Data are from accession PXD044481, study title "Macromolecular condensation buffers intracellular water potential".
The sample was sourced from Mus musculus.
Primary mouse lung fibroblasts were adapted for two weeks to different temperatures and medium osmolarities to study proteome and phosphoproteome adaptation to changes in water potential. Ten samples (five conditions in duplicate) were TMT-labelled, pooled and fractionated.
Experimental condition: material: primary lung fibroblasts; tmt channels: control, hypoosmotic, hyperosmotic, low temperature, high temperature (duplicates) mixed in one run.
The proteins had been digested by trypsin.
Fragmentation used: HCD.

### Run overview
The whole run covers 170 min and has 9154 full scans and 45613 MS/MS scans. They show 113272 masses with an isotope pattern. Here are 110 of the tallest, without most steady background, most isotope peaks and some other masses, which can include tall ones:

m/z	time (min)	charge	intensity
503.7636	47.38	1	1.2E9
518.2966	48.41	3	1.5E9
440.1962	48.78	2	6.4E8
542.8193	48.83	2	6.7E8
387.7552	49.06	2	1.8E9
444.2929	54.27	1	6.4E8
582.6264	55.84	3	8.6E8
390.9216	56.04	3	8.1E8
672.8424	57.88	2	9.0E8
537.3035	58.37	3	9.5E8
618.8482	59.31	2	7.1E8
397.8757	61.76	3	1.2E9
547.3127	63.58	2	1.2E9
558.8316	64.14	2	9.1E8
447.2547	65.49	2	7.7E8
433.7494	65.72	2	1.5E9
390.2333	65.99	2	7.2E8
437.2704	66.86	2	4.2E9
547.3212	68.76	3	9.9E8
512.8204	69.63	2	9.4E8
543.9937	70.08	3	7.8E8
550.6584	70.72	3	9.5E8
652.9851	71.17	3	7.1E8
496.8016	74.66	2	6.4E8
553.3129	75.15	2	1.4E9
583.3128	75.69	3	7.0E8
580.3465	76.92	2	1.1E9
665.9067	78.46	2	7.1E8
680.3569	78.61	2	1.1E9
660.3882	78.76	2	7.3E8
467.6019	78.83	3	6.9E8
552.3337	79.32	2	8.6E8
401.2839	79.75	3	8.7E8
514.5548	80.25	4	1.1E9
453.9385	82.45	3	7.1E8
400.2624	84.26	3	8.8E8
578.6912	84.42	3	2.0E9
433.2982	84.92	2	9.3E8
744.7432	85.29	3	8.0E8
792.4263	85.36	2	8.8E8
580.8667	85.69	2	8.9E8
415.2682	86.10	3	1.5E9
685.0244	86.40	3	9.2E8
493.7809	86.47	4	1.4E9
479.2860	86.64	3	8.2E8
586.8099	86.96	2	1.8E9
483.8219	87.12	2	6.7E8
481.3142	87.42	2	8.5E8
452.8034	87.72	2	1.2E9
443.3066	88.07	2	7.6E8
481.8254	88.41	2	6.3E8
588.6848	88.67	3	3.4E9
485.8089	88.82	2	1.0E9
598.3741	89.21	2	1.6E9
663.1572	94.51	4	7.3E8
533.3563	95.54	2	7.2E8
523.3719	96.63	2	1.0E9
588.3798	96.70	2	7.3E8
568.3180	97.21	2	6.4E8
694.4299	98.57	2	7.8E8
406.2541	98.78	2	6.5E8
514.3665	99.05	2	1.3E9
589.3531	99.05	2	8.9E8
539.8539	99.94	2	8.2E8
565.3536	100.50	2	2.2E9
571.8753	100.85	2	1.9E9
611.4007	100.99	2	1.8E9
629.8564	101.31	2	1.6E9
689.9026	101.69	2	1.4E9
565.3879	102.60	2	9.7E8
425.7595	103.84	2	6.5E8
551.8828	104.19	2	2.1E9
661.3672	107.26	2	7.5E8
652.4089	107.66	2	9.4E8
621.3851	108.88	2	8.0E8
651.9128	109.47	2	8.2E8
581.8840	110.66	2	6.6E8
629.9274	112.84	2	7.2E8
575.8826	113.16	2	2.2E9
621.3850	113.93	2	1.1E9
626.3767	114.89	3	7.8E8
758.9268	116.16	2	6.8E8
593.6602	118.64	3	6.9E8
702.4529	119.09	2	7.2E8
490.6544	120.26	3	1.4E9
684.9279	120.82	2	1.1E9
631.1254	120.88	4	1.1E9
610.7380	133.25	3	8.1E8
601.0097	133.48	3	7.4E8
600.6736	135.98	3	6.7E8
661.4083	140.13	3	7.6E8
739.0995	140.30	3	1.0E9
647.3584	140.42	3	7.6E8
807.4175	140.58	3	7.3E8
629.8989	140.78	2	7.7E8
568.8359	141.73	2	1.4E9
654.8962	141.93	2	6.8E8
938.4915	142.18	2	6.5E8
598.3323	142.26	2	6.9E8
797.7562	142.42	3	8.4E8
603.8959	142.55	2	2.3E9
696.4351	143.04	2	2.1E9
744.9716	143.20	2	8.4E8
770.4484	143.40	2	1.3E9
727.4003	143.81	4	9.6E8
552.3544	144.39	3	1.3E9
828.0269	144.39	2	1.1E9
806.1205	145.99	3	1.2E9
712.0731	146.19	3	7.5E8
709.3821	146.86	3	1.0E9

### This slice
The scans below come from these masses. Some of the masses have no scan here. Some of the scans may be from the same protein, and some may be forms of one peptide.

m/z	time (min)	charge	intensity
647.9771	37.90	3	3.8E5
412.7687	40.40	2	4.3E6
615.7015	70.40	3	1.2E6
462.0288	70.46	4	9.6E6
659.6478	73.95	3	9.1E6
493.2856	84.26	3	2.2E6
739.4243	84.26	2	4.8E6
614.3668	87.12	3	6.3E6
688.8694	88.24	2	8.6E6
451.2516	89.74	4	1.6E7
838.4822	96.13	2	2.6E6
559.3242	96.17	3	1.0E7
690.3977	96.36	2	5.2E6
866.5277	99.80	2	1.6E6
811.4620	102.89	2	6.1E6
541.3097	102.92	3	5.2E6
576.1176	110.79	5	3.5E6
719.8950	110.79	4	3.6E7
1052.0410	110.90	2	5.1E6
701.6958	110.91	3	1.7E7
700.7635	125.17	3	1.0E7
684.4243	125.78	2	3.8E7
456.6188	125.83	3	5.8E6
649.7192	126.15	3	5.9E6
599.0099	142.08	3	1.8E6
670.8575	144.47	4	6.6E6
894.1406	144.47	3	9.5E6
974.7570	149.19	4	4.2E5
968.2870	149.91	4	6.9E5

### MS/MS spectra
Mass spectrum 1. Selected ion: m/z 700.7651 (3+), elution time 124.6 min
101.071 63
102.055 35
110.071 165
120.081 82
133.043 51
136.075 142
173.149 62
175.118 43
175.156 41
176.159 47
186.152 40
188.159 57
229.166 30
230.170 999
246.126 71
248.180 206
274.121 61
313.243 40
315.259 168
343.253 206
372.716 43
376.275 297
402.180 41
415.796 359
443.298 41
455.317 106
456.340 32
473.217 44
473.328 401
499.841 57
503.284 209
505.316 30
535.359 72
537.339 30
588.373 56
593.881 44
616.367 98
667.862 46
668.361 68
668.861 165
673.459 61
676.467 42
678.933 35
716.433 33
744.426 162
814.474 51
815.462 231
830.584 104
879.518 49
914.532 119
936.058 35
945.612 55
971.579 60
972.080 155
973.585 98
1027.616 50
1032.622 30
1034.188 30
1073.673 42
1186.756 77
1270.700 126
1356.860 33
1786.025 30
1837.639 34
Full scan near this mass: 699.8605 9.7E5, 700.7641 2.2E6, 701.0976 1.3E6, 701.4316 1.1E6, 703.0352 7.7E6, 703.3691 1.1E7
Explained peaks: 101.07 imm. Q, 133.04 imm. C(cam), 230.17 whole tag, 246.13 int C[Carbamidomethyl]I-28, 274.12 int C[Carbamidomethyl]I, 315.26 a1, 343.25 b1, 376.28 y1, 402.18 int C[Carbamidomethyl]IQ, 415.80 y3(2+), 455.32 y2-18, 473.22 int C[Carbamidomethyl]IQA, 473.33 y2, 503.28 b2, 537.34 y5(2+), 588.37 a3, 593.88 y6(2+), 616.37 b3, 678.93 y8(2+), 716.43 a4, 744.43 b4, 814.47 b10(2+), 815.46 b5, 830.58 y3, 879.52 y11(2+), 914.53 b6, 945.61 y4, 1027.62 b7, 1073.67 y5, 1186.76 y6, 1270.70 b9, 1356.86 y8
Ranking:
1. [TMT6plex]-IC[Carbamidomethyl]IQAVLQDK[TMT6plex]PK[TMT6plex], firm

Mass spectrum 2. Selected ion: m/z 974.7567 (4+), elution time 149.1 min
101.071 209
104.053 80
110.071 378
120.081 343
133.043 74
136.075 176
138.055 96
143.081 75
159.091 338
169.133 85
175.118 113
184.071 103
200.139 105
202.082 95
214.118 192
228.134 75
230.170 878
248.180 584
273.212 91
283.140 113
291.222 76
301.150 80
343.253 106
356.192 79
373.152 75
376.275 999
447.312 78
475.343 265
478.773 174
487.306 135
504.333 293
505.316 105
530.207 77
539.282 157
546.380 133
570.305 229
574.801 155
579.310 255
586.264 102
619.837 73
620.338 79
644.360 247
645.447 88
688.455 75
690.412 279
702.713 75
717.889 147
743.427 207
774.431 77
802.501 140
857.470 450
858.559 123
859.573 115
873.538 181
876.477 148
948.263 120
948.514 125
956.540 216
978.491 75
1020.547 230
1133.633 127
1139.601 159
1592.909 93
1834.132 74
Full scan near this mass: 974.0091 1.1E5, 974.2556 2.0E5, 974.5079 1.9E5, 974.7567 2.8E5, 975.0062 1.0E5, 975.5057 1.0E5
Explained peaks: 101.07 imm. Q, 104.05 imm. M, 120.08 imm. F, 133.04 imm. C(cam), 159.09 imm. W, 230.17 whole tag, 283.14 int VNS-18, 301.15 int VNS, 343.25 b1, 373.15 int PMGS, 376.28 y1, 487.31 y2-17, 504.33 y2, 586.26 int PMGSNV, 644.36 b3, 690.41 y3, 743.43 b4, 857.47 b5, 956.54 b6, 1020.55 y6, 1133.63 y7, 1139.60 b8-18
Ranking:
1. [TMT6plex]-IWDVNVNSVVSTFPMGSNVLDQQLGC[Carbamidomethyl]LWQK[TMT6plex] at M+3, tentative
2. [TMT6plex]-IWDVNVNSVVSTFPMGSN[Deamidated]VLDQQLGC[Carbamidomethyl]LWQK[TMT6plex] at M+2, speculative
The 1 Da shift has two readings: isotope or deamidation.

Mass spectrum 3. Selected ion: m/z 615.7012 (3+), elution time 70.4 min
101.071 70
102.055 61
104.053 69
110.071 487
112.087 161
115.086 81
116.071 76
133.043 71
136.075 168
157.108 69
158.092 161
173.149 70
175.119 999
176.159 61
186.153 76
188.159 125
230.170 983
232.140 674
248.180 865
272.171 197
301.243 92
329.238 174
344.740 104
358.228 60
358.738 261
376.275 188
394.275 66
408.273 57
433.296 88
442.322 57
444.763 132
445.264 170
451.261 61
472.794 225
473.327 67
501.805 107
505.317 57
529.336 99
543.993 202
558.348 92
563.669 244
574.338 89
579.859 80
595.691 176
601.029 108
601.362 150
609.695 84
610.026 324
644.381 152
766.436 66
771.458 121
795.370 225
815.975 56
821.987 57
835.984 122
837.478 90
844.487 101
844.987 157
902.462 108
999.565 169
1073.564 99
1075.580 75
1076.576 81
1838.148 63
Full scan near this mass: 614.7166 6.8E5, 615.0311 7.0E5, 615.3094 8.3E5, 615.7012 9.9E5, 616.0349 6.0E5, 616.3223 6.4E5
Explained peaks: 102.06 imm. E, 112.09 imm. R-17, 157.11 y1-18, 158.09 y1-17, 175.12 y1, 230.17 whole tag, 358.74 b2(2+), 408.27 b3(2+), 445.26 y3, 451.26 y7(2+), 472.79 b4(2+), 529.34 b5(2+), 558.35 y4, 579.86 b6(2+), 609.70 precursor-18(3+), 610.03 precursor-17(3+), 644.38 b7(2+)
Ranking:
1. [TMT6plex]-K[TMT6plex]EVELTEINRR, firm

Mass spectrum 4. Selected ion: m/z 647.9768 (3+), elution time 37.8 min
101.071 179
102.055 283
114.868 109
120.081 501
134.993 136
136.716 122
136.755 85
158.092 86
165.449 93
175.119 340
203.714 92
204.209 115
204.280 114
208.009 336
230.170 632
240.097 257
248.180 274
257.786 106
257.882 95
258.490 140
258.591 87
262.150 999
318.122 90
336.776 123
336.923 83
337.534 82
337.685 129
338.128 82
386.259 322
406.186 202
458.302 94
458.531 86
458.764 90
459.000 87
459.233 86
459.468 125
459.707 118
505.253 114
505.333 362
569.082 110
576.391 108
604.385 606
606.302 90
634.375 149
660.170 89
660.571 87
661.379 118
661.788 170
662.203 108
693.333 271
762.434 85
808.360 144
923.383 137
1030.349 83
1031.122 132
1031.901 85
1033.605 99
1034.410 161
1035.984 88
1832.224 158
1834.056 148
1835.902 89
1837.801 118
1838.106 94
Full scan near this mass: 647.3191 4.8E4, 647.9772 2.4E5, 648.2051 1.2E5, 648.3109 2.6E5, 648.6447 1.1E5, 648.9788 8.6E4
Explained peaks: 101.07 imm. Q, 102.06 imm. E, 120.08 imm. F, 158.09 y1-17, 175.12 y1, 230.17 whole tag, 318.12 y2-17, 406.19 y3, 505.25 y4, 505.33 b2, 606.30 y5, 634.38 b3, 693.33 y6, 762.43 b4, 808.36 y7, 923.38 y8, 1034.41 y9-17
Ranking:
1. FK[TMT6plex]EQEQDDSTVAC[Carbamidomethyl]R, firm

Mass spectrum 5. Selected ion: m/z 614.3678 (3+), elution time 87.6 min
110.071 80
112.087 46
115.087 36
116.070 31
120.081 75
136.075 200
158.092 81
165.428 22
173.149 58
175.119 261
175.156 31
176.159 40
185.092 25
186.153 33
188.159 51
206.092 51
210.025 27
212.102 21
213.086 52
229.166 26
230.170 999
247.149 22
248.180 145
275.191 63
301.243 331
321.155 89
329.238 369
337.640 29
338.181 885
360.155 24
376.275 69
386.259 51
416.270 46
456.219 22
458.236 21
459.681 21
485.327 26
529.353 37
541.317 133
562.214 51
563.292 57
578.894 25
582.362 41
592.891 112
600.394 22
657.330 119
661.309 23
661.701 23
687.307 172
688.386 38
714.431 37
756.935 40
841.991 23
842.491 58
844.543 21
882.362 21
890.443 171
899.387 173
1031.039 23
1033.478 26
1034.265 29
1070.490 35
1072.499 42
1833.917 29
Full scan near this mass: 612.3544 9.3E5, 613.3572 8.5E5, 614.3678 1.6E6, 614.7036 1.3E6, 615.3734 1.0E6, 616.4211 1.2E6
Explained peaks: 112.09 imm. R-17, 158.09 y1-17, 175.12 y1, 230.17 whole tag, 301.24 a1, 329.24 b1, 416.27 b2, 456.22 y4-17, 529.35 b3, 592.89 b7(2+), 600.39 b4, 657.33 y6, 714.43 b5, 756.94 y12(2+)
Ranking:
1. [TMT6plex]-VSLANLK[TMT6plex]PSPNSR, firm
Probably co-isolated: [TMT6plex]-VPDFSDYR (2+, m/z 614.31): 338.18 y2, 541.32 b3, 687.31 y5, 688.39 b4, 890.44 b6, 899.39 y7

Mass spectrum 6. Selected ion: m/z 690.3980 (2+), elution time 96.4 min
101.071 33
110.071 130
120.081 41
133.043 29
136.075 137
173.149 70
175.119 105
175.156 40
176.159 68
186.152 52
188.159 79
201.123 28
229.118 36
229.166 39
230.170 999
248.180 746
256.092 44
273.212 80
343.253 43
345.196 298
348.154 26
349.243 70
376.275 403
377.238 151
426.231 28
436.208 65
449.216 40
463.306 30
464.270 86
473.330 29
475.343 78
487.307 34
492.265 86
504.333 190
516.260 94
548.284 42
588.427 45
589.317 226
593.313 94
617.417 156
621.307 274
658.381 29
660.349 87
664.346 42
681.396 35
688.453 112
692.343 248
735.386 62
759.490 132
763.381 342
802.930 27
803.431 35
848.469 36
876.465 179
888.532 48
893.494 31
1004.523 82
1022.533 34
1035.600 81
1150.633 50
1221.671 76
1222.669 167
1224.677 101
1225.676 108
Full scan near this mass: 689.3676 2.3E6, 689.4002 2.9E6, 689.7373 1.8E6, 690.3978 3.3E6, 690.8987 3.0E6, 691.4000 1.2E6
Explained peaks: 101.07 imm. Q, 120.08 imm. F, 230.17 whole tag, 345.20 b1, 348.15 int FEA, 376.28 y1, 464.27 a2, 487.31 y2-17, 492.27 b2, 504.33 y2, 593.31 a3, 617.42 y3, 621.31 b3, 664.35 a4, 681.40 precursor-18(2+), 688.45 y4, 692.34 b4, 735.39 a5, 759.49 y5, 763.38 b5, 848.47 a6, 876.47 b6, 888.53 y6, 1004.52 b7, 1035.60 y7
Ranking:
1. [TMT6plex]-DFEAALQK[TMT6plex], firm

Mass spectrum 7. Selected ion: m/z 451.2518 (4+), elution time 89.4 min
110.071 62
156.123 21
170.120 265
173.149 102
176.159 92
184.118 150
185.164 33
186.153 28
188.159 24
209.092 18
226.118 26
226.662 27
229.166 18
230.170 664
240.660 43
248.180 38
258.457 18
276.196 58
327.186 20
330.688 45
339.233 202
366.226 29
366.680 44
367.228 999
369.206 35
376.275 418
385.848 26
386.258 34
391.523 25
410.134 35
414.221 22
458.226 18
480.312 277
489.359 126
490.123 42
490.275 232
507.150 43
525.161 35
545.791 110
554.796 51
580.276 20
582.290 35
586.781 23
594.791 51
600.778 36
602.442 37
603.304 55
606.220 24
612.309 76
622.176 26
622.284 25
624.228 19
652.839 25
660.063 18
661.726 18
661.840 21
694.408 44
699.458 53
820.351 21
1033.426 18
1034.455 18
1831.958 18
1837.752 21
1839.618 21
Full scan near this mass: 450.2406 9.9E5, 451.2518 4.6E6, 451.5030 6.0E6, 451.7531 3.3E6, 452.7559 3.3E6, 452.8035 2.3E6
Explained peaks: -
Ranking: not identified

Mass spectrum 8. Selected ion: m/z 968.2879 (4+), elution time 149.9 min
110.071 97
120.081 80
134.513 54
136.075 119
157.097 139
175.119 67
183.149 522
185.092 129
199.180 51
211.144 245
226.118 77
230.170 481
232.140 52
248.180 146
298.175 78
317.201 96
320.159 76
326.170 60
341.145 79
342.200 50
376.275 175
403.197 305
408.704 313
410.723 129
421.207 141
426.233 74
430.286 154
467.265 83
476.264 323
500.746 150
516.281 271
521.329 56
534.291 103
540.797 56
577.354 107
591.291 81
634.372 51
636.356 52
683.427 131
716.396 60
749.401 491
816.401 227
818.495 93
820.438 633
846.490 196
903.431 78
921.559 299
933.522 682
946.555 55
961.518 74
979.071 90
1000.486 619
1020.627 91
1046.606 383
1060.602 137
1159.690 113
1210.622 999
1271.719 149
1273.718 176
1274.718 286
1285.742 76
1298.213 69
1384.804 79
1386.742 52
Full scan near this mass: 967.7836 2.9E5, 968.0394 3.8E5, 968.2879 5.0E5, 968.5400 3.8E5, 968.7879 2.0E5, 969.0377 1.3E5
Explained peaks: 120.08 imm. F, 136.08 imm. Y, 157.10 int PS-28, 175.12 y1, 183.15 int PL-28, 185.09 int PS, 211.14 int PL, 226.12 int PQ, 230.17 whole tag, 232.14 y2, 298.18 int PLS, 317.20 b1, 326.17 int IDP, 341.15 int PQD, 342.20 int LID, 408.70 y7(2+), 426.23 int PLSAG, 430.29 b2, 476.26 y4, 500.75 y9(2+), 521.33 int K[TMT6plex]Y, 577.35 b3, 591.29 y5, 634.37 b4, 636.36 int DK[TMT6plex]Y, 683.43 int PLDK[TMT6plex], 749.40 b5, 816.40 y7, 820.44 b6, 846.49 int PLDK[TMT6plex]Y, 903.43 y8, 933.52 b7, 979.07 b14(2+), 1000.49 y9, 1046.61 b8, 1060.60 b15(2+), 1159.69 b9, 1210.62 y11, 1274.72 b10
Ranking:
1. [TMT6plex]-SIFGDALLIDPLDK[TMT6plex]YPLSAGIPLPSPQDLMGR at M+2, firm

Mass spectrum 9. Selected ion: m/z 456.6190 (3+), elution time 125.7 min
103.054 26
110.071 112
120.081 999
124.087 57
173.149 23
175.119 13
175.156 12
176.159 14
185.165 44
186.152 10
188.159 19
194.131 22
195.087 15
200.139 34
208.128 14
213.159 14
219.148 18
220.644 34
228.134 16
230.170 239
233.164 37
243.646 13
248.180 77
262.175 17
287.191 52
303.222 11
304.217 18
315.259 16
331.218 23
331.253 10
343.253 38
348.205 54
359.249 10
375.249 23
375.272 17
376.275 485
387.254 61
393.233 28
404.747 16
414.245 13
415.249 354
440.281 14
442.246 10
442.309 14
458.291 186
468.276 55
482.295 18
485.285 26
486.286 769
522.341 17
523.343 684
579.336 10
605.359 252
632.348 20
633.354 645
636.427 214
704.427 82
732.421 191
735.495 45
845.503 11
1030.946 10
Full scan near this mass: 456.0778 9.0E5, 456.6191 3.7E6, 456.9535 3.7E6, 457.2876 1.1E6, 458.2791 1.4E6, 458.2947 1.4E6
Explained peaks: 120.08 imm. F, 185.17 int VI-28, 213.16 int VI, 230.17 whole tag, 262.18 y2(2+), 287.19 b1, 359.25 y1-17, 376.28 y1, 387.25 a2, 415.25 b2, 458.29 a3, 468.28 b3-18, 486.29 b3, 523.34 y2, 605.36 a4, 633.35 b4, 636.43 y3, 704.43 a5, 732.42 b5, 735.50 y4, 845.50 b6
Ranking:
1. [TMT6plex]-GQAFVIFK[TMT6plex], firm

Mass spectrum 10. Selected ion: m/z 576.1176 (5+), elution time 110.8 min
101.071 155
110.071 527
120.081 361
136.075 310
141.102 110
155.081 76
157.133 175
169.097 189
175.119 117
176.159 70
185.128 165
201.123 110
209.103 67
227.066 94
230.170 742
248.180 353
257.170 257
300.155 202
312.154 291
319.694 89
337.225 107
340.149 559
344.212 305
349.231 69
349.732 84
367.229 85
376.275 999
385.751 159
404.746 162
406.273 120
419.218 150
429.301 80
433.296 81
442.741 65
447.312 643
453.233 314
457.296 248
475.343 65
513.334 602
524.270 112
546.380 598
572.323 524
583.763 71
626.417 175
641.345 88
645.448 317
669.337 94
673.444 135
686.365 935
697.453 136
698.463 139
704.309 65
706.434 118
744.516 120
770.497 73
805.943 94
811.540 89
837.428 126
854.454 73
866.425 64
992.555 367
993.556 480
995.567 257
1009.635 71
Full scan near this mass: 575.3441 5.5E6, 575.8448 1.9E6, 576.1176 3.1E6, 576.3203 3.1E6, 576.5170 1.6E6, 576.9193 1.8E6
Explained peaks: 101.07 imm. Q, 110.07 imm. H, 136.08 imm. Y, 141.10 int PA-28, 157.13 int AI-28, 169.10 int PA, 185.13 int AI, 209.10 int HA, 230.17 whole tag, 300.16 int IAD, 344.21 b1, 376.28 y1, 429.30 a2, 447.31 y2, 457.30 b2, 546.38 y3, 572.32 b3, 645.45 y4, 669.34 b4-17, 686.37 b4, 744.52 y5, 805.94 y12(2+), 837.43 b6-17, 854.45 b6, 1009.64 y7
Ranking:
1. [TMT6plex]-NIDNPAIADIYTEHAHQVVVAK[TMT6plex], firm

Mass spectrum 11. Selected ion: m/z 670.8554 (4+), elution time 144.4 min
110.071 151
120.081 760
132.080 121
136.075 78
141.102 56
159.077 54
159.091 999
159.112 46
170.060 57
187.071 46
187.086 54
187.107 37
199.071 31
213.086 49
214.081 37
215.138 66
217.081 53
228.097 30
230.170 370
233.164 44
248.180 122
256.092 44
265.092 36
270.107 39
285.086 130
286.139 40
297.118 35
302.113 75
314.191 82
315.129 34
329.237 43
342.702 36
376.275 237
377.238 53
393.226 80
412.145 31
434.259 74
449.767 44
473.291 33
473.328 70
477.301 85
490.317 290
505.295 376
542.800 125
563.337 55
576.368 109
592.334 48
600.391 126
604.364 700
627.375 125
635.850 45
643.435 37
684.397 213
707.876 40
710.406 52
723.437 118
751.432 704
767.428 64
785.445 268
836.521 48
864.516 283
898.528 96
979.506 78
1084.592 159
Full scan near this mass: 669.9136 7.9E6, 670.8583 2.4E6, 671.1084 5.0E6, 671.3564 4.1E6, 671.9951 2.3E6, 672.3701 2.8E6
Explained peaks: 110.07 imm. H, 120.08 imm. F, 159.08 int TG, 159.09 imm. W, 159.11 int SV-28, 187.07 int GE, 187.11 int SV, 199.07 int DT-18, 215.14 int IT, 217.08 int DT, 230.17 whole tag, 286.14 int VGE, 302.11 int WD, 314.19 y3(2+), 342.70 y4(2+), 376.28 y1, 377.24 b1, 393.23 y5(2+), 434.26 b2, 449.77 y6(2+), 473.29 y2-17, 477.30 a3, 490.32 y2, 505.30 b3, 542.80 y8(2+), 576.37 a4, 592.33 y9(2+), 604.36 b4, 627.38 y3, 635.85 y10(2+), 684.40 y4, 707.88 y12(2+), 723.44 a5, 751.43 b5, 767.43 y5-18, 785.45 y5, 836.52 a6, 864.52 b6, 898.53 y6, 1084.59 y8
Ranking:
1. [TMT6plex]-FGAVFLWDTGSSVGEITGHNK[TMT6plex], firm

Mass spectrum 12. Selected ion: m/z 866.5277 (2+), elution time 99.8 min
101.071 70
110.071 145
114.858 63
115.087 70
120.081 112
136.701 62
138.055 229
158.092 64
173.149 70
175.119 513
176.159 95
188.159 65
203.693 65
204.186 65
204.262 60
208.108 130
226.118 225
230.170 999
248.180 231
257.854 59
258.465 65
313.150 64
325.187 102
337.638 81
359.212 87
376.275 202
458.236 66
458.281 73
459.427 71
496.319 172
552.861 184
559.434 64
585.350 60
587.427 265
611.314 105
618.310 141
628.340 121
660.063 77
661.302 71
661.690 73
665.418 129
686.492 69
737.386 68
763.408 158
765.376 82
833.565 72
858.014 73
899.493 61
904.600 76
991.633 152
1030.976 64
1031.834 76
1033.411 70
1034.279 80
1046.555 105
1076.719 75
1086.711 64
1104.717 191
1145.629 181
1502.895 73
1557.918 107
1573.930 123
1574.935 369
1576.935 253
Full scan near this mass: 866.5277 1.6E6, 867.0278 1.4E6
Explained peaks: 101.07 imm. Q, 120.08 imm. F, 158.09 y1-17, 175.12 y1, 230.17 whole tag, 325.19 int PQV, 496.32 b5(2+), 552.86 b6(2+), 559.43 a1, 587.43 b1, 611.31 y5-17, 628.34 y5, 665.42 b8(2+), 686.49 b2, 833.57 b3, 858.01 precursor-17(2+), 899.49 y8, 904.60 b4, 991.63 b5, 1046.56 y9, 1076.72 a6, 1086.71 b6-18, 1104.72 b6, 1145.63 y10
Ranking:
1. [TMT6plex]-K[TMT6plex]VFASLPQVER, firm

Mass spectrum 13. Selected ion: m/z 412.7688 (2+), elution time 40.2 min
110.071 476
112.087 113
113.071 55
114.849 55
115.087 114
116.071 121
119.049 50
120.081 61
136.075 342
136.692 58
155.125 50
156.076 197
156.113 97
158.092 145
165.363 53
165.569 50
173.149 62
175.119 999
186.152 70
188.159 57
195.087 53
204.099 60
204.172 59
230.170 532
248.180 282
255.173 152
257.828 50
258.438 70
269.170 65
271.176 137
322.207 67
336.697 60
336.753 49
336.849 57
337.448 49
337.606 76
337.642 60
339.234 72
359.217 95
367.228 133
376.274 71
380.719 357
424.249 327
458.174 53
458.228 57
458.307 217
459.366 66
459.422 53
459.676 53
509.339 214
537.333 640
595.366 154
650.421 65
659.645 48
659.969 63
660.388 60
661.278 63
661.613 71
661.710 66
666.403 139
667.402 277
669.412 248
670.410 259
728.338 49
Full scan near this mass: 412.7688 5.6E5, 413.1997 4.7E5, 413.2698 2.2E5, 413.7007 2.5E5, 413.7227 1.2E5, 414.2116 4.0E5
Explained peaks: -
Ranking: none found

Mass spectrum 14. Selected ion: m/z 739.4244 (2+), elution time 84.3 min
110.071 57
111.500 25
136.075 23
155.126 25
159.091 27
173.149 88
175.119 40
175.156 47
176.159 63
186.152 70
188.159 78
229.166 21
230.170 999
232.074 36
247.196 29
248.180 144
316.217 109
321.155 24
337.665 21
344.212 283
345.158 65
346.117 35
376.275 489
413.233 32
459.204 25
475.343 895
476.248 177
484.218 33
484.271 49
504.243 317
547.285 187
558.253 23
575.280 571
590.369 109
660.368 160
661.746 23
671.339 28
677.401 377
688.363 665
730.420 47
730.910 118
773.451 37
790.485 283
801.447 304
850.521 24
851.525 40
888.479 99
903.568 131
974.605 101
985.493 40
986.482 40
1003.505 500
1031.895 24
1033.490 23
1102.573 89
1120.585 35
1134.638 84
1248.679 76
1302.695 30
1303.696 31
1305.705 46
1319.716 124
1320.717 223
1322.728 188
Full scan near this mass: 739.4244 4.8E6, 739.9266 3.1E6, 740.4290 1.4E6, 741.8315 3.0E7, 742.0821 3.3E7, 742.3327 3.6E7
Explained peaks: 230.17 whole tag, 232.07 int C[Carbamidomethyl]A, 316.22 a1, 344.21 b1, 345.16 int C[Carbamidomethyl]AI, 376.28 y1, 475.34 y2, 476.25 a2, 504.24 b2, 547.29 a3, 558.25 b3-17, 575.28 b3, 590.37 y3, 660.37 y4-17, 671.34 b4-17, 677.40 y4, 688.36 b4, 730.42 precursor-18(2+), 730.91 precursor-17(2+), 773.45 y5-17, 790.49 y5, 801.45 b5, 888.48 b6, 903.57 y6, 974.61 y7, 985.49 b7-18, 986.48 b7-17, 1003.51 b7, 1102.57 b8, 1134.64 y8
Ranking:
1. [TMT6plex]-NC[Carbamidomethyl]AIISDVK[TMT6plex], firm

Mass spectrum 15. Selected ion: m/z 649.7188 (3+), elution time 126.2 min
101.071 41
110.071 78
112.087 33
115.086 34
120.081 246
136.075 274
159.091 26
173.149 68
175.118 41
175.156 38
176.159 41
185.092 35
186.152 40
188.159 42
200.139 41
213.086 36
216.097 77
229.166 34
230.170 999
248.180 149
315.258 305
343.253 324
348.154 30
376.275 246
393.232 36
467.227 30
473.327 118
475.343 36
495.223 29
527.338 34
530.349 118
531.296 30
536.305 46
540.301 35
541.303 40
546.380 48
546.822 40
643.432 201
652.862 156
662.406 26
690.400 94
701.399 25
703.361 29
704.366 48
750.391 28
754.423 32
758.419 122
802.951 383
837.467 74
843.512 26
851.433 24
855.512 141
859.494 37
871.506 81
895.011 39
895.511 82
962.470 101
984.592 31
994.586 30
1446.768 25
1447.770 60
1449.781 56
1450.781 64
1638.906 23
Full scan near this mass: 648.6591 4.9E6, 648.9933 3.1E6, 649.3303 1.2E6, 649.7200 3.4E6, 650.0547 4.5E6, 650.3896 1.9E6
Explained peaks: 112.09 imm. R-17, 120.08 imm. F, 136.08 imm. Y, 185.09 int PS, 213.09 int PD, 230.17 whole tag, 315.26 a1, 343.25 b1, 348.15 int PSY, 376.28 y1, 473.33 y2, 495.22 int PSYF, 527.34 b3, 530.35 y3, 546.82 b7(2+), 643.43 y4, 652.86 b9(2+), 662.41 a4, 690.40 b4, 750.39 int PSYFVR, 754.42 y11(2+), 802.95 y12(2+), 837.47 b5, 855.51 y6, 994.59 y7-17
Ranking:
1. [TMT6plex]-LPSYFVRPDLGPK[TMT6plex], firm

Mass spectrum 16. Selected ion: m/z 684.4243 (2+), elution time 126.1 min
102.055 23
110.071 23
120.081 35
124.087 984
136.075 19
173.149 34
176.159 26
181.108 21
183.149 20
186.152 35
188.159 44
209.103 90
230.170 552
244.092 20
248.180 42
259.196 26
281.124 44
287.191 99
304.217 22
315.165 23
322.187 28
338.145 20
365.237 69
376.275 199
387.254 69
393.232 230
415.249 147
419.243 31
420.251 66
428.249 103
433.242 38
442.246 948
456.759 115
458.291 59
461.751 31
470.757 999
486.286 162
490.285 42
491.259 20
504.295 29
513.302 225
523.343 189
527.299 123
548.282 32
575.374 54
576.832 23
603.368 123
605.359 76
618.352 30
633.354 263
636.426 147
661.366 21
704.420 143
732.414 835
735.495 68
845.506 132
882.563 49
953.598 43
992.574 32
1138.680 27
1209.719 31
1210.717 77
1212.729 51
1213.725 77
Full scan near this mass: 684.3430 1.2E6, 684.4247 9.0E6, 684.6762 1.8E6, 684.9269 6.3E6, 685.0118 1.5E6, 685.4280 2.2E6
The same neutral mass as scan 9, at another charge and at about the same time. The peaks in common include that scan's b2, b3, b4, b6, y1, y2, y3 and y4.
Explained peaks: 120.08 imm. F, 230.17 whole tag, 259.20 a1, 287.19 b1, 376.28 y1, 387.25 a2, 415.25 b2, 458.29 a3, 486.29 b3, 523.34 y2, 605.36 a4, 633.35 b4, 636.43 y3, 735.50 y4, 845.51 b6, 882.56 y5, 953.60 y6, 992.57 b7
Ranking:
1. [TMT6plex]-GQAFVIFK[TMT6plex], firm

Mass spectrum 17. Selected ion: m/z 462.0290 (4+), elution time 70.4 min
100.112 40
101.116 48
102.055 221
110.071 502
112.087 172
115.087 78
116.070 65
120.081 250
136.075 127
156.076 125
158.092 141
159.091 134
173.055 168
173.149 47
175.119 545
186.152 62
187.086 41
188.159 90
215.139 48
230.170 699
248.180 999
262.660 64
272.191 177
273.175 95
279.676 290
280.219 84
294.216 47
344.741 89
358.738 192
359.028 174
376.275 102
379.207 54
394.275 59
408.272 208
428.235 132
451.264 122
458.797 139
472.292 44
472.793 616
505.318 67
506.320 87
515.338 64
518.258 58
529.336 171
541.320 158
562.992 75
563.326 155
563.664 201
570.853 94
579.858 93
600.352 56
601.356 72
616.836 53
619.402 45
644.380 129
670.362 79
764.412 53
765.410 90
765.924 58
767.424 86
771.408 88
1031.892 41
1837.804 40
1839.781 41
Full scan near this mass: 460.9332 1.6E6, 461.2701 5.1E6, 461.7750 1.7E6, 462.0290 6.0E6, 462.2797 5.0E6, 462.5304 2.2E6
Same neutral mass as scan 3, at another charge and at about the same time. Recurring here: that scan's b2(2+), b3(2+), b4(2+), b5(2+), b6(2+), b7(2+), y1 and y7(2+).
Explained peaks: 102.06 imm. E, 112.09 imm. R-17, 158.09 y1-17, 175.12 y1, 230.17 whole tag, 279.68 y4(2+), 294.22 b1(2+), 358.74 b2(2+), 408.27 b3(2+), 428.24 y3-17, 451.26 y7(2+), 472.79 b4(2+), 529.34 b5(2+), 541.32 y4-17, 570.85 b6-18(2+), 579.86 b6(2+), 644.38 b7(2+), 670.36 y5-17, 771.41 y6-17
Ranking:
1. [TMT6plex]-K[TMT6plex]EVELTEINRR, firm

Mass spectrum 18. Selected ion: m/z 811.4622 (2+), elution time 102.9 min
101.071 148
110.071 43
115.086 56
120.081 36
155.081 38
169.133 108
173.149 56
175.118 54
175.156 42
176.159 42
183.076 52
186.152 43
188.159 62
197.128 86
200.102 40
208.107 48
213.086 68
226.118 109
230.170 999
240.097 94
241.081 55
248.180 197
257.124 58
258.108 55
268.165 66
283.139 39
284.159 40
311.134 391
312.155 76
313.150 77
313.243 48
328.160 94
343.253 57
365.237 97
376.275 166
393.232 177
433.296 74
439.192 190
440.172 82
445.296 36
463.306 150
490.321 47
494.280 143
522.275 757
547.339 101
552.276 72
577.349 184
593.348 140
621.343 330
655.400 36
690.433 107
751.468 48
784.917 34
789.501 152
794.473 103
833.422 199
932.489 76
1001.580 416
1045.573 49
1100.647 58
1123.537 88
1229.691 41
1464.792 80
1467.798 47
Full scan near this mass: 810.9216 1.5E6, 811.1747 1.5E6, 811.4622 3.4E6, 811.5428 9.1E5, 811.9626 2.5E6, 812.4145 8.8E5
Explained peaks: 169.13 int VP-28, 197.13 int VP, 213.09 int PD, 230.17 whole tag, 312.16 int VPD, 365.24 a1, 376.28 y1, 393.23 b1, 445.30 y2-18, 463.31 y2, 494.28 a2, 522.28 b2, 577.35 y3, 593.35 a3, 621.34 b3, 690.43 y4, 789.50 y5, 833.42 b5, 932.49 b6, 1001.58 y7, 1045.57 b7, 1100.65 y8, 1229.69 y9
Ranking:
1. [TMT6plex]-YEVPDVINSK[TMT6plex], firm

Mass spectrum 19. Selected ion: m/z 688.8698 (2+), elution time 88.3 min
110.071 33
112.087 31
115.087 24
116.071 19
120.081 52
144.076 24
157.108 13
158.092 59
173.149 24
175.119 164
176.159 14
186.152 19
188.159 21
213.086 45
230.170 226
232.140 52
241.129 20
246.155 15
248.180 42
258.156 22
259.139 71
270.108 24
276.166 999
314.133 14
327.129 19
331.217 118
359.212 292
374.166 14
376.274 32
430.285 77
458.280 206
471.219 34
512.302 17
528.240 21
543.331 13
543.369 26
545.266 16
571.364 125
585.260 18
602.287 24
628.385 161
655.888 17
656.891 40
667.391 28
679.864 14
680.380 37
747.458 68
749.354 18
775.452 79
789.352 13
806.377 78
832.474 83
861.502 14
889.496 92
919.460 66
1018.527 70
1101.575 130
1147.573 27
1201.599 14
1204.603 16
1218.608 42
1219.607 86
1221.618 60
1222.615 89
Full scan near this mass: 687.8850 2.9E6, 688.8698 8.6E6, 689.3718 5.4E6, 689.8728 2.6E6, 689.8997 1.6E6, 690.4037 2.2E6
Explained peaks: 112.09 imm. R-17, 120.08 imm. F, 157.11 y1-18, 158.09 y1-17, 175.12 y1, 213.09 int PD, 230.17 whole tag, 258.16 y2-18, 259.14 y2-17, 270.11 int GPD, 276.17 y2, 314.13 int PDT, 327.13 int GGPD, 331.22 a1, 359.21 b1, 374.17 y3-17, 430.29 a2, 458.28 b2, 471.22 y4-17, 528.24 y5-17, 543.37 a3, 545.27 y5, 571.36 b3, 585.26 y6-17, 602.29 y6, 628.39 b4, 679.86 precursor-18(2+), 747.46 a5, 749.35 y7, 775.45 b5, 789.35 y8-17, 806.38 y8, 832.47 b6, 861.50 a7, 889.50 b7, 919.46 y9, 1018.53 y10, 1101.58 b9
Ranking:
1. [TMT6plex]-EVLGFGGPDTR, firm

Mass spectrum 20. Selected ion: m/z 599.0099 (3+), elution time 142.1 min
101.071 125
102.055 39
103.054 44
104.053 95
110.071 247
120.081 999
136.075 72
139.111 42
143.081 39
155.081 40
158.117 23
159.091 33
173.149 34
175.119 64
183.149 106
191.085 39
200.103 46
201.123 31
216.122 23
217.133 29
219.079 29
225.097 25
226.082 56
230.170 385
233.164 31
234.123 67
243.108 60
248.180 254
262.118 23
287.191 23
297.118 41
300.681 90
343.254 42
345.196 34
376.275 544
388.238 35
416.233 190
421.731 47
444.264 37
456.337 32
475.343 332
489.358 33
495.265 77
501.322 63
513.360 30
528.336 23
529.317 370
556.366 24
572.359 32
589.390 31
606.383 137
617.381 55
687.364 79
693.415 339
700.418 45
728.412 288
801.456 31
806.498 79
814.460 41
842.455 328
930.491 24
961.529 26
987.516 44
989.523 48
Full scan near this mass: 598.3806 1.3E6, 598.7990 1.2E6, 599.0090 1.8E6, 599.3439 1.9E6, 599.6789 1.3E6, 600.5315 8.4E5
Explained peaks: 101.07 imm. Q, 102.06 imm. E, 104.05 imm. M, 120.08 imm. F, 191.09 int SM-28, 200.10 int AQ, 201.12 int LS, 219.08 int SM, 230.17 whole tag, 234.12 int NF-28, 243.11 int QN, 262.12 int NF, 287.19 b1, 376.28 y1, 388.24 a2, 416.23 b2, 475.34 y2, 501.32 a3, 529.32 b3, 606.38 y3, 693.42 y4, 700.42 a5, 728.41 b5, 806.50 y5, 814.46 a6, 842.46 b6, 961.53 a7, 989.52 b7
Ranking:
1. [TMT6plex]-GEIAQNFLSMVK[TMT6plex], firm

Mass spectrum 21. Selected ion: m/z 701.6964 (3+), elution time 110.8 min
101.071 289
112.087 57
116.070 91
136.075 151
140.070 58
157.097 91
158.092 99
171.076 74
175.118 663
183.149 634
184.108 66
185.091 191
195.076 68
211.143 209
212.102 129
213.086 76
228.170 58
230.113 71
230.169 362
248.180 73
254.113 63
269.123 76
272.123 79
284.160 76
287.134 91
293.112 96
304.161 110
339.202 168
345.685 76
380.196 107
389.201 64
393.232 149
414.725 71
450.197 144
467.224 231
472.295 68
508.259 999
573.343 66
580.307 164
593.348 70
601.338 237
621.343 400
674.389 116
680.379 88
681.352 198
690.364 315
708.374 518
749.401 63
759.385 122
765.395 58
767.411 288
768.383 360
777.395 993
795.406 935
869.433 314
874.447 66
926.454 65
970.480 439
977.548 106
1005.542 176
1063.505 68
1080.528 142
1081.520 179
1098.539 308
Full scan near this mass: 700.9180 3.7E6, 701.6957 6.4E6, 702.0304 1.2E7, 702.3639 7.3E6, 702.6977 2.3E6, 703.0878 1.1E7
Explained peaks: 101.07 imm. Q, 112.09 imm. R-17, 136.08 imm. Y, 157.10 int SP-28, 158.09 y1-17, 175.12 y1, 183.15 int PI-28, 185.09 int SP, 211.14 int PI, 212.10 int QT-18, 230.11 int QT, 230.17 whole tag, 254.11 int SSP-18, 272.12 int SSP, 287.13 y2-17, 293.11 int YE, 304.16 y2, 339.20 int PIQ, 393.23 b1, 450.20 y3-17, 467.22 y3, 508.26 b2, 580.31 y4, 593.35 a3, 621.34 b3, 680.38 a4, 681.35 y5, 690.36 b4-18, 708.37 b4, 767.41 a5, 768.38 y6, 777.40 b5-18, 795.41 b5, 869.43 y7, 874.45 b6-18, 970.48 y8, 977.55 a7, 1005.54 b7, 1080.53 y9-18, 1081.52 y9-17, 1098.54 y9
Ranking:
1. [TMT6plex]-YDLSSPIQTTSTLYER, firm

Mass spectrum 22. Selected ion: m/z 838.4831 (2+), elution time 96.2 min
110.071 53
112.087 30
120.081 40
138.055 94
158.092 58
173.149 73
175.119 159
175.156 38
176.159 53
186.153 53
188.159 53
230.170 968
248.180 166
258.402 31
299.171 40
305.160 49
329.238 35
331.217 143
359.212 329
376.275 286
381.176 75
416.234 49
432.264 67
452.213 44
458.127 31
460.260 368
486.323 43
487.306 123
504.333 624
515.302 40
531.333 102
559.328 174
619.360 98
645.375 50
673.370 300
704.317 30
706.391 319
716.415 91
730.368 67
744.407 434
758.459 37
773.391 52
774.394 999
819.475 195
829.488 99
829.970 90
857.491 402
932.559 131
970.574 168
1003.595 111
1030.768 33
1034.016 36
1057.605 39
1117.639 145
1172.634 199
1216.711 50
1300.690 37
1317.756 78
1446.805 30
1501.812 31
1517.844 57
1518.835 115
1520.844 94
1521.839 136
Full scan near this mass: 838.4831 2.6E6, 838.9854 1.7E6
Explained peaks: 230.17 whole tag, 299.17 int NAL, 331.22 a1, 359.21 b1, 376.28 y1, 432.26 a2, 460.26 b2, 486.32 y2-18, 487.31 y2-17, 504.33 y2, 531.33 a3, 559.33 b3, 619.36 y3, 645.38 a4, 673.37 b4, 706.39 y4, 716.42 a5, 744.41 b5, 819.48 y5, 829.97 precursor-17(2+), 857.49 b6, 932.56 y6, 970.57 b7, 1003.60 y7, 1057.61 b8, 1117.64 y8, 1172.63 b9, 1216.71 y9, 1300.69 b10, 1317.76 y10
Ranking:
1. [TMT6plex]-ETVNALISDQK[TMT6plex], firm

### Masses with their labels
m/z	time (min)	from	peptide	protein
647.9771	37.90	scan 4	FK[TMT6plex]EQEQDDSTVAC[Carbamidomethyl]R	Kdm3b
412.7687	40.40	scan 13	not assigned	-
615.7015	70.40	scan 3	[TMT6plex]-K[TMT6plex]EVELTEINRR	Plcb3
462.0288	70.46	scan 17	[TMT6plex]-K[TMT6plex]EVELTEINRR	Plcb3
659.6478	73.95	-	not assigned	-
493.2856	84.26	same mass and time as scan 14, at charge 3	[TMT6plex]-NC[Carbamidomethyl]AIISDVK[TMT6plex]	Kdm3b
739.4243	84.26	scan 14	[TMT6plex]-NC[Carbamidomethyl]AIISDVK[TMT6plex]	Kdm3b
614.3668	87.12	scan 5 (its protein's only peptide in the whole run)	[TMT6plex]-VSLANLK[TMT6plex]PSPNSR	Mrpl15 (rests on one peptide)
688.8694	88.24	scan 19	[TMT6plex]-EVLGFGGPDTR	Plcb3
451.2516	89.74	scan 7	not assigned	-
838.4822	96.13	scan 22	[TMT6plex]-ETVNALISDQK[TMT6plex]	Kdm3b
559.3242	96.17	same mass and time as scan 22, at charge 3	[TMT6plex]-ETVNALISDQK[TMT6plex]	Kdm3b
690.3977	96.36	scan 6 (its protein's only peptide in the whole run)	[TMT6plex]-DFEAALQK[TMT6plex]	Atad2 (rests on one peptide)
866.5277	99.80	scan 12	[TMT6plex]-K[TMT6plex]VFASLPQVER	Wdr1
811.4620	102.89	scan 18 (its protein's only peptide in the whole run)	[TMT6plex]-YEVPDVINSK[TMT6plex]	Ganc (or a close relative) (rests on one peptide)
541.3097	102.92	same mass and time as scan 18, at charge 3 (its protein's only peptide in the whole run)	[TMT6plex]-YEVPDVINSK[TMT6plex]	Ganc (or a close relative) (rests on one peptide)
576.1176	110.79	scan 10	[TMT6plex]-NIDNPAIADIYTEHAHQVVVAK[TMT6plex]	Wdr1
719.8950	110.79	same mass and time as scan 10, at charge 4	[TMT6plex]-NIDNPAIADIYTEHAHQVVVAK[TMT6plex]	Wdr1
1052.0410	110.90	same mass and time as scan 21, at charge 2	[TMT6plex]-YDLSSPIQTTSTLYER	Tmem214
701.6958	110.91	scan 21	[TMT6plex]-YDLSSPIQTTSTLYER	Tmem214
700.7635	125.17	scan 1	[TMT6plex]-IC[Carbamidomethyl]IQAVLQDK[TMT6plex]PK[TMT6plex]	Tmem214
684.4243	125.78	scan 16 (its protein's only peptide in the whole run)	[TMT6plex]-GQAFVIFK[TMT6plex]	Snrpa (or a close relative) (rests on one peptide)
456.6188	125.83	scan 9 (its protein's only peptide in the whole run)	[TMT6plex]-GQAFVIFK[TMT6plex]	Snrpa (or a close relative) (rests on one peptide)
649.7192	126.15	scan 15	[TMT6plex]-LPSYFVRPDLGPK[TMT6plex]	Kdm3b
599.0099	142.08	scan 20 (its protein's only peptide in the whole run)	[TMT6plex]-GEIAQNFLSMVK[TMT6plex]	Urb2 (rests on one peptide)
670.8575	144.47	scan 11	[TMT6plex]-FGAVFLWDTGSSVGEITGHNK[TMT6plex]	Wdr1
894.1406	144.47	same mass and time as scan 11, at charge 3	[TMT6plex]-FGAVFLWDTGSSVGEITGHNK[TMT6plex]	Wdr1
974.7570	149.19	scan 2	[TMT6plex]-IWDVNVNSVVSTFPMGSNVLDQQLGC[Carbamidomethyl]LWQK[TMT6plex] at M+3 (uncertain)	Wdr1, if the peptide is right
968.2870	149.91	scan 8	[TMT6plex]-SIFGDALLIDPLDK[TMT6plex]YPLSAGIPLPSPQDLMGR at M+2	Plcb3

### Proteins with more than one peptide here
- Scans 1 and 21: 2 peptides of Transmembrane protein 214 (Tmem214, Q8BM55). These scans cover residues 47-62 and 221-232 of its 687 residues.
- Scans 3, 8, 17 and 19: 3 peptides of 1-phosphatidylinositol 4,5-bisphosphate phosphodiesterase beta-3 (Plcb3, P51432). These scans cover residues 88-98, 431-462 and 1117-1127 of its 1234 residues.
- Scans 4, 14, 15 and 22: 4 peptides of Lysine-specific demethylase 3B (Kdm3b, Q6ZPY7). These scans cover residues 177-187, 926-939, 1451-1459 and 1528-1540 of its 1762 residues.
- Scans 10, 11 and 12: 3 peptides of WD repeat-containing protein 1 (Wdr1, O88342). These scans cover residues 7-17, 44-65 and 127-147 of its 606 residues. Scan 2 may belong here too.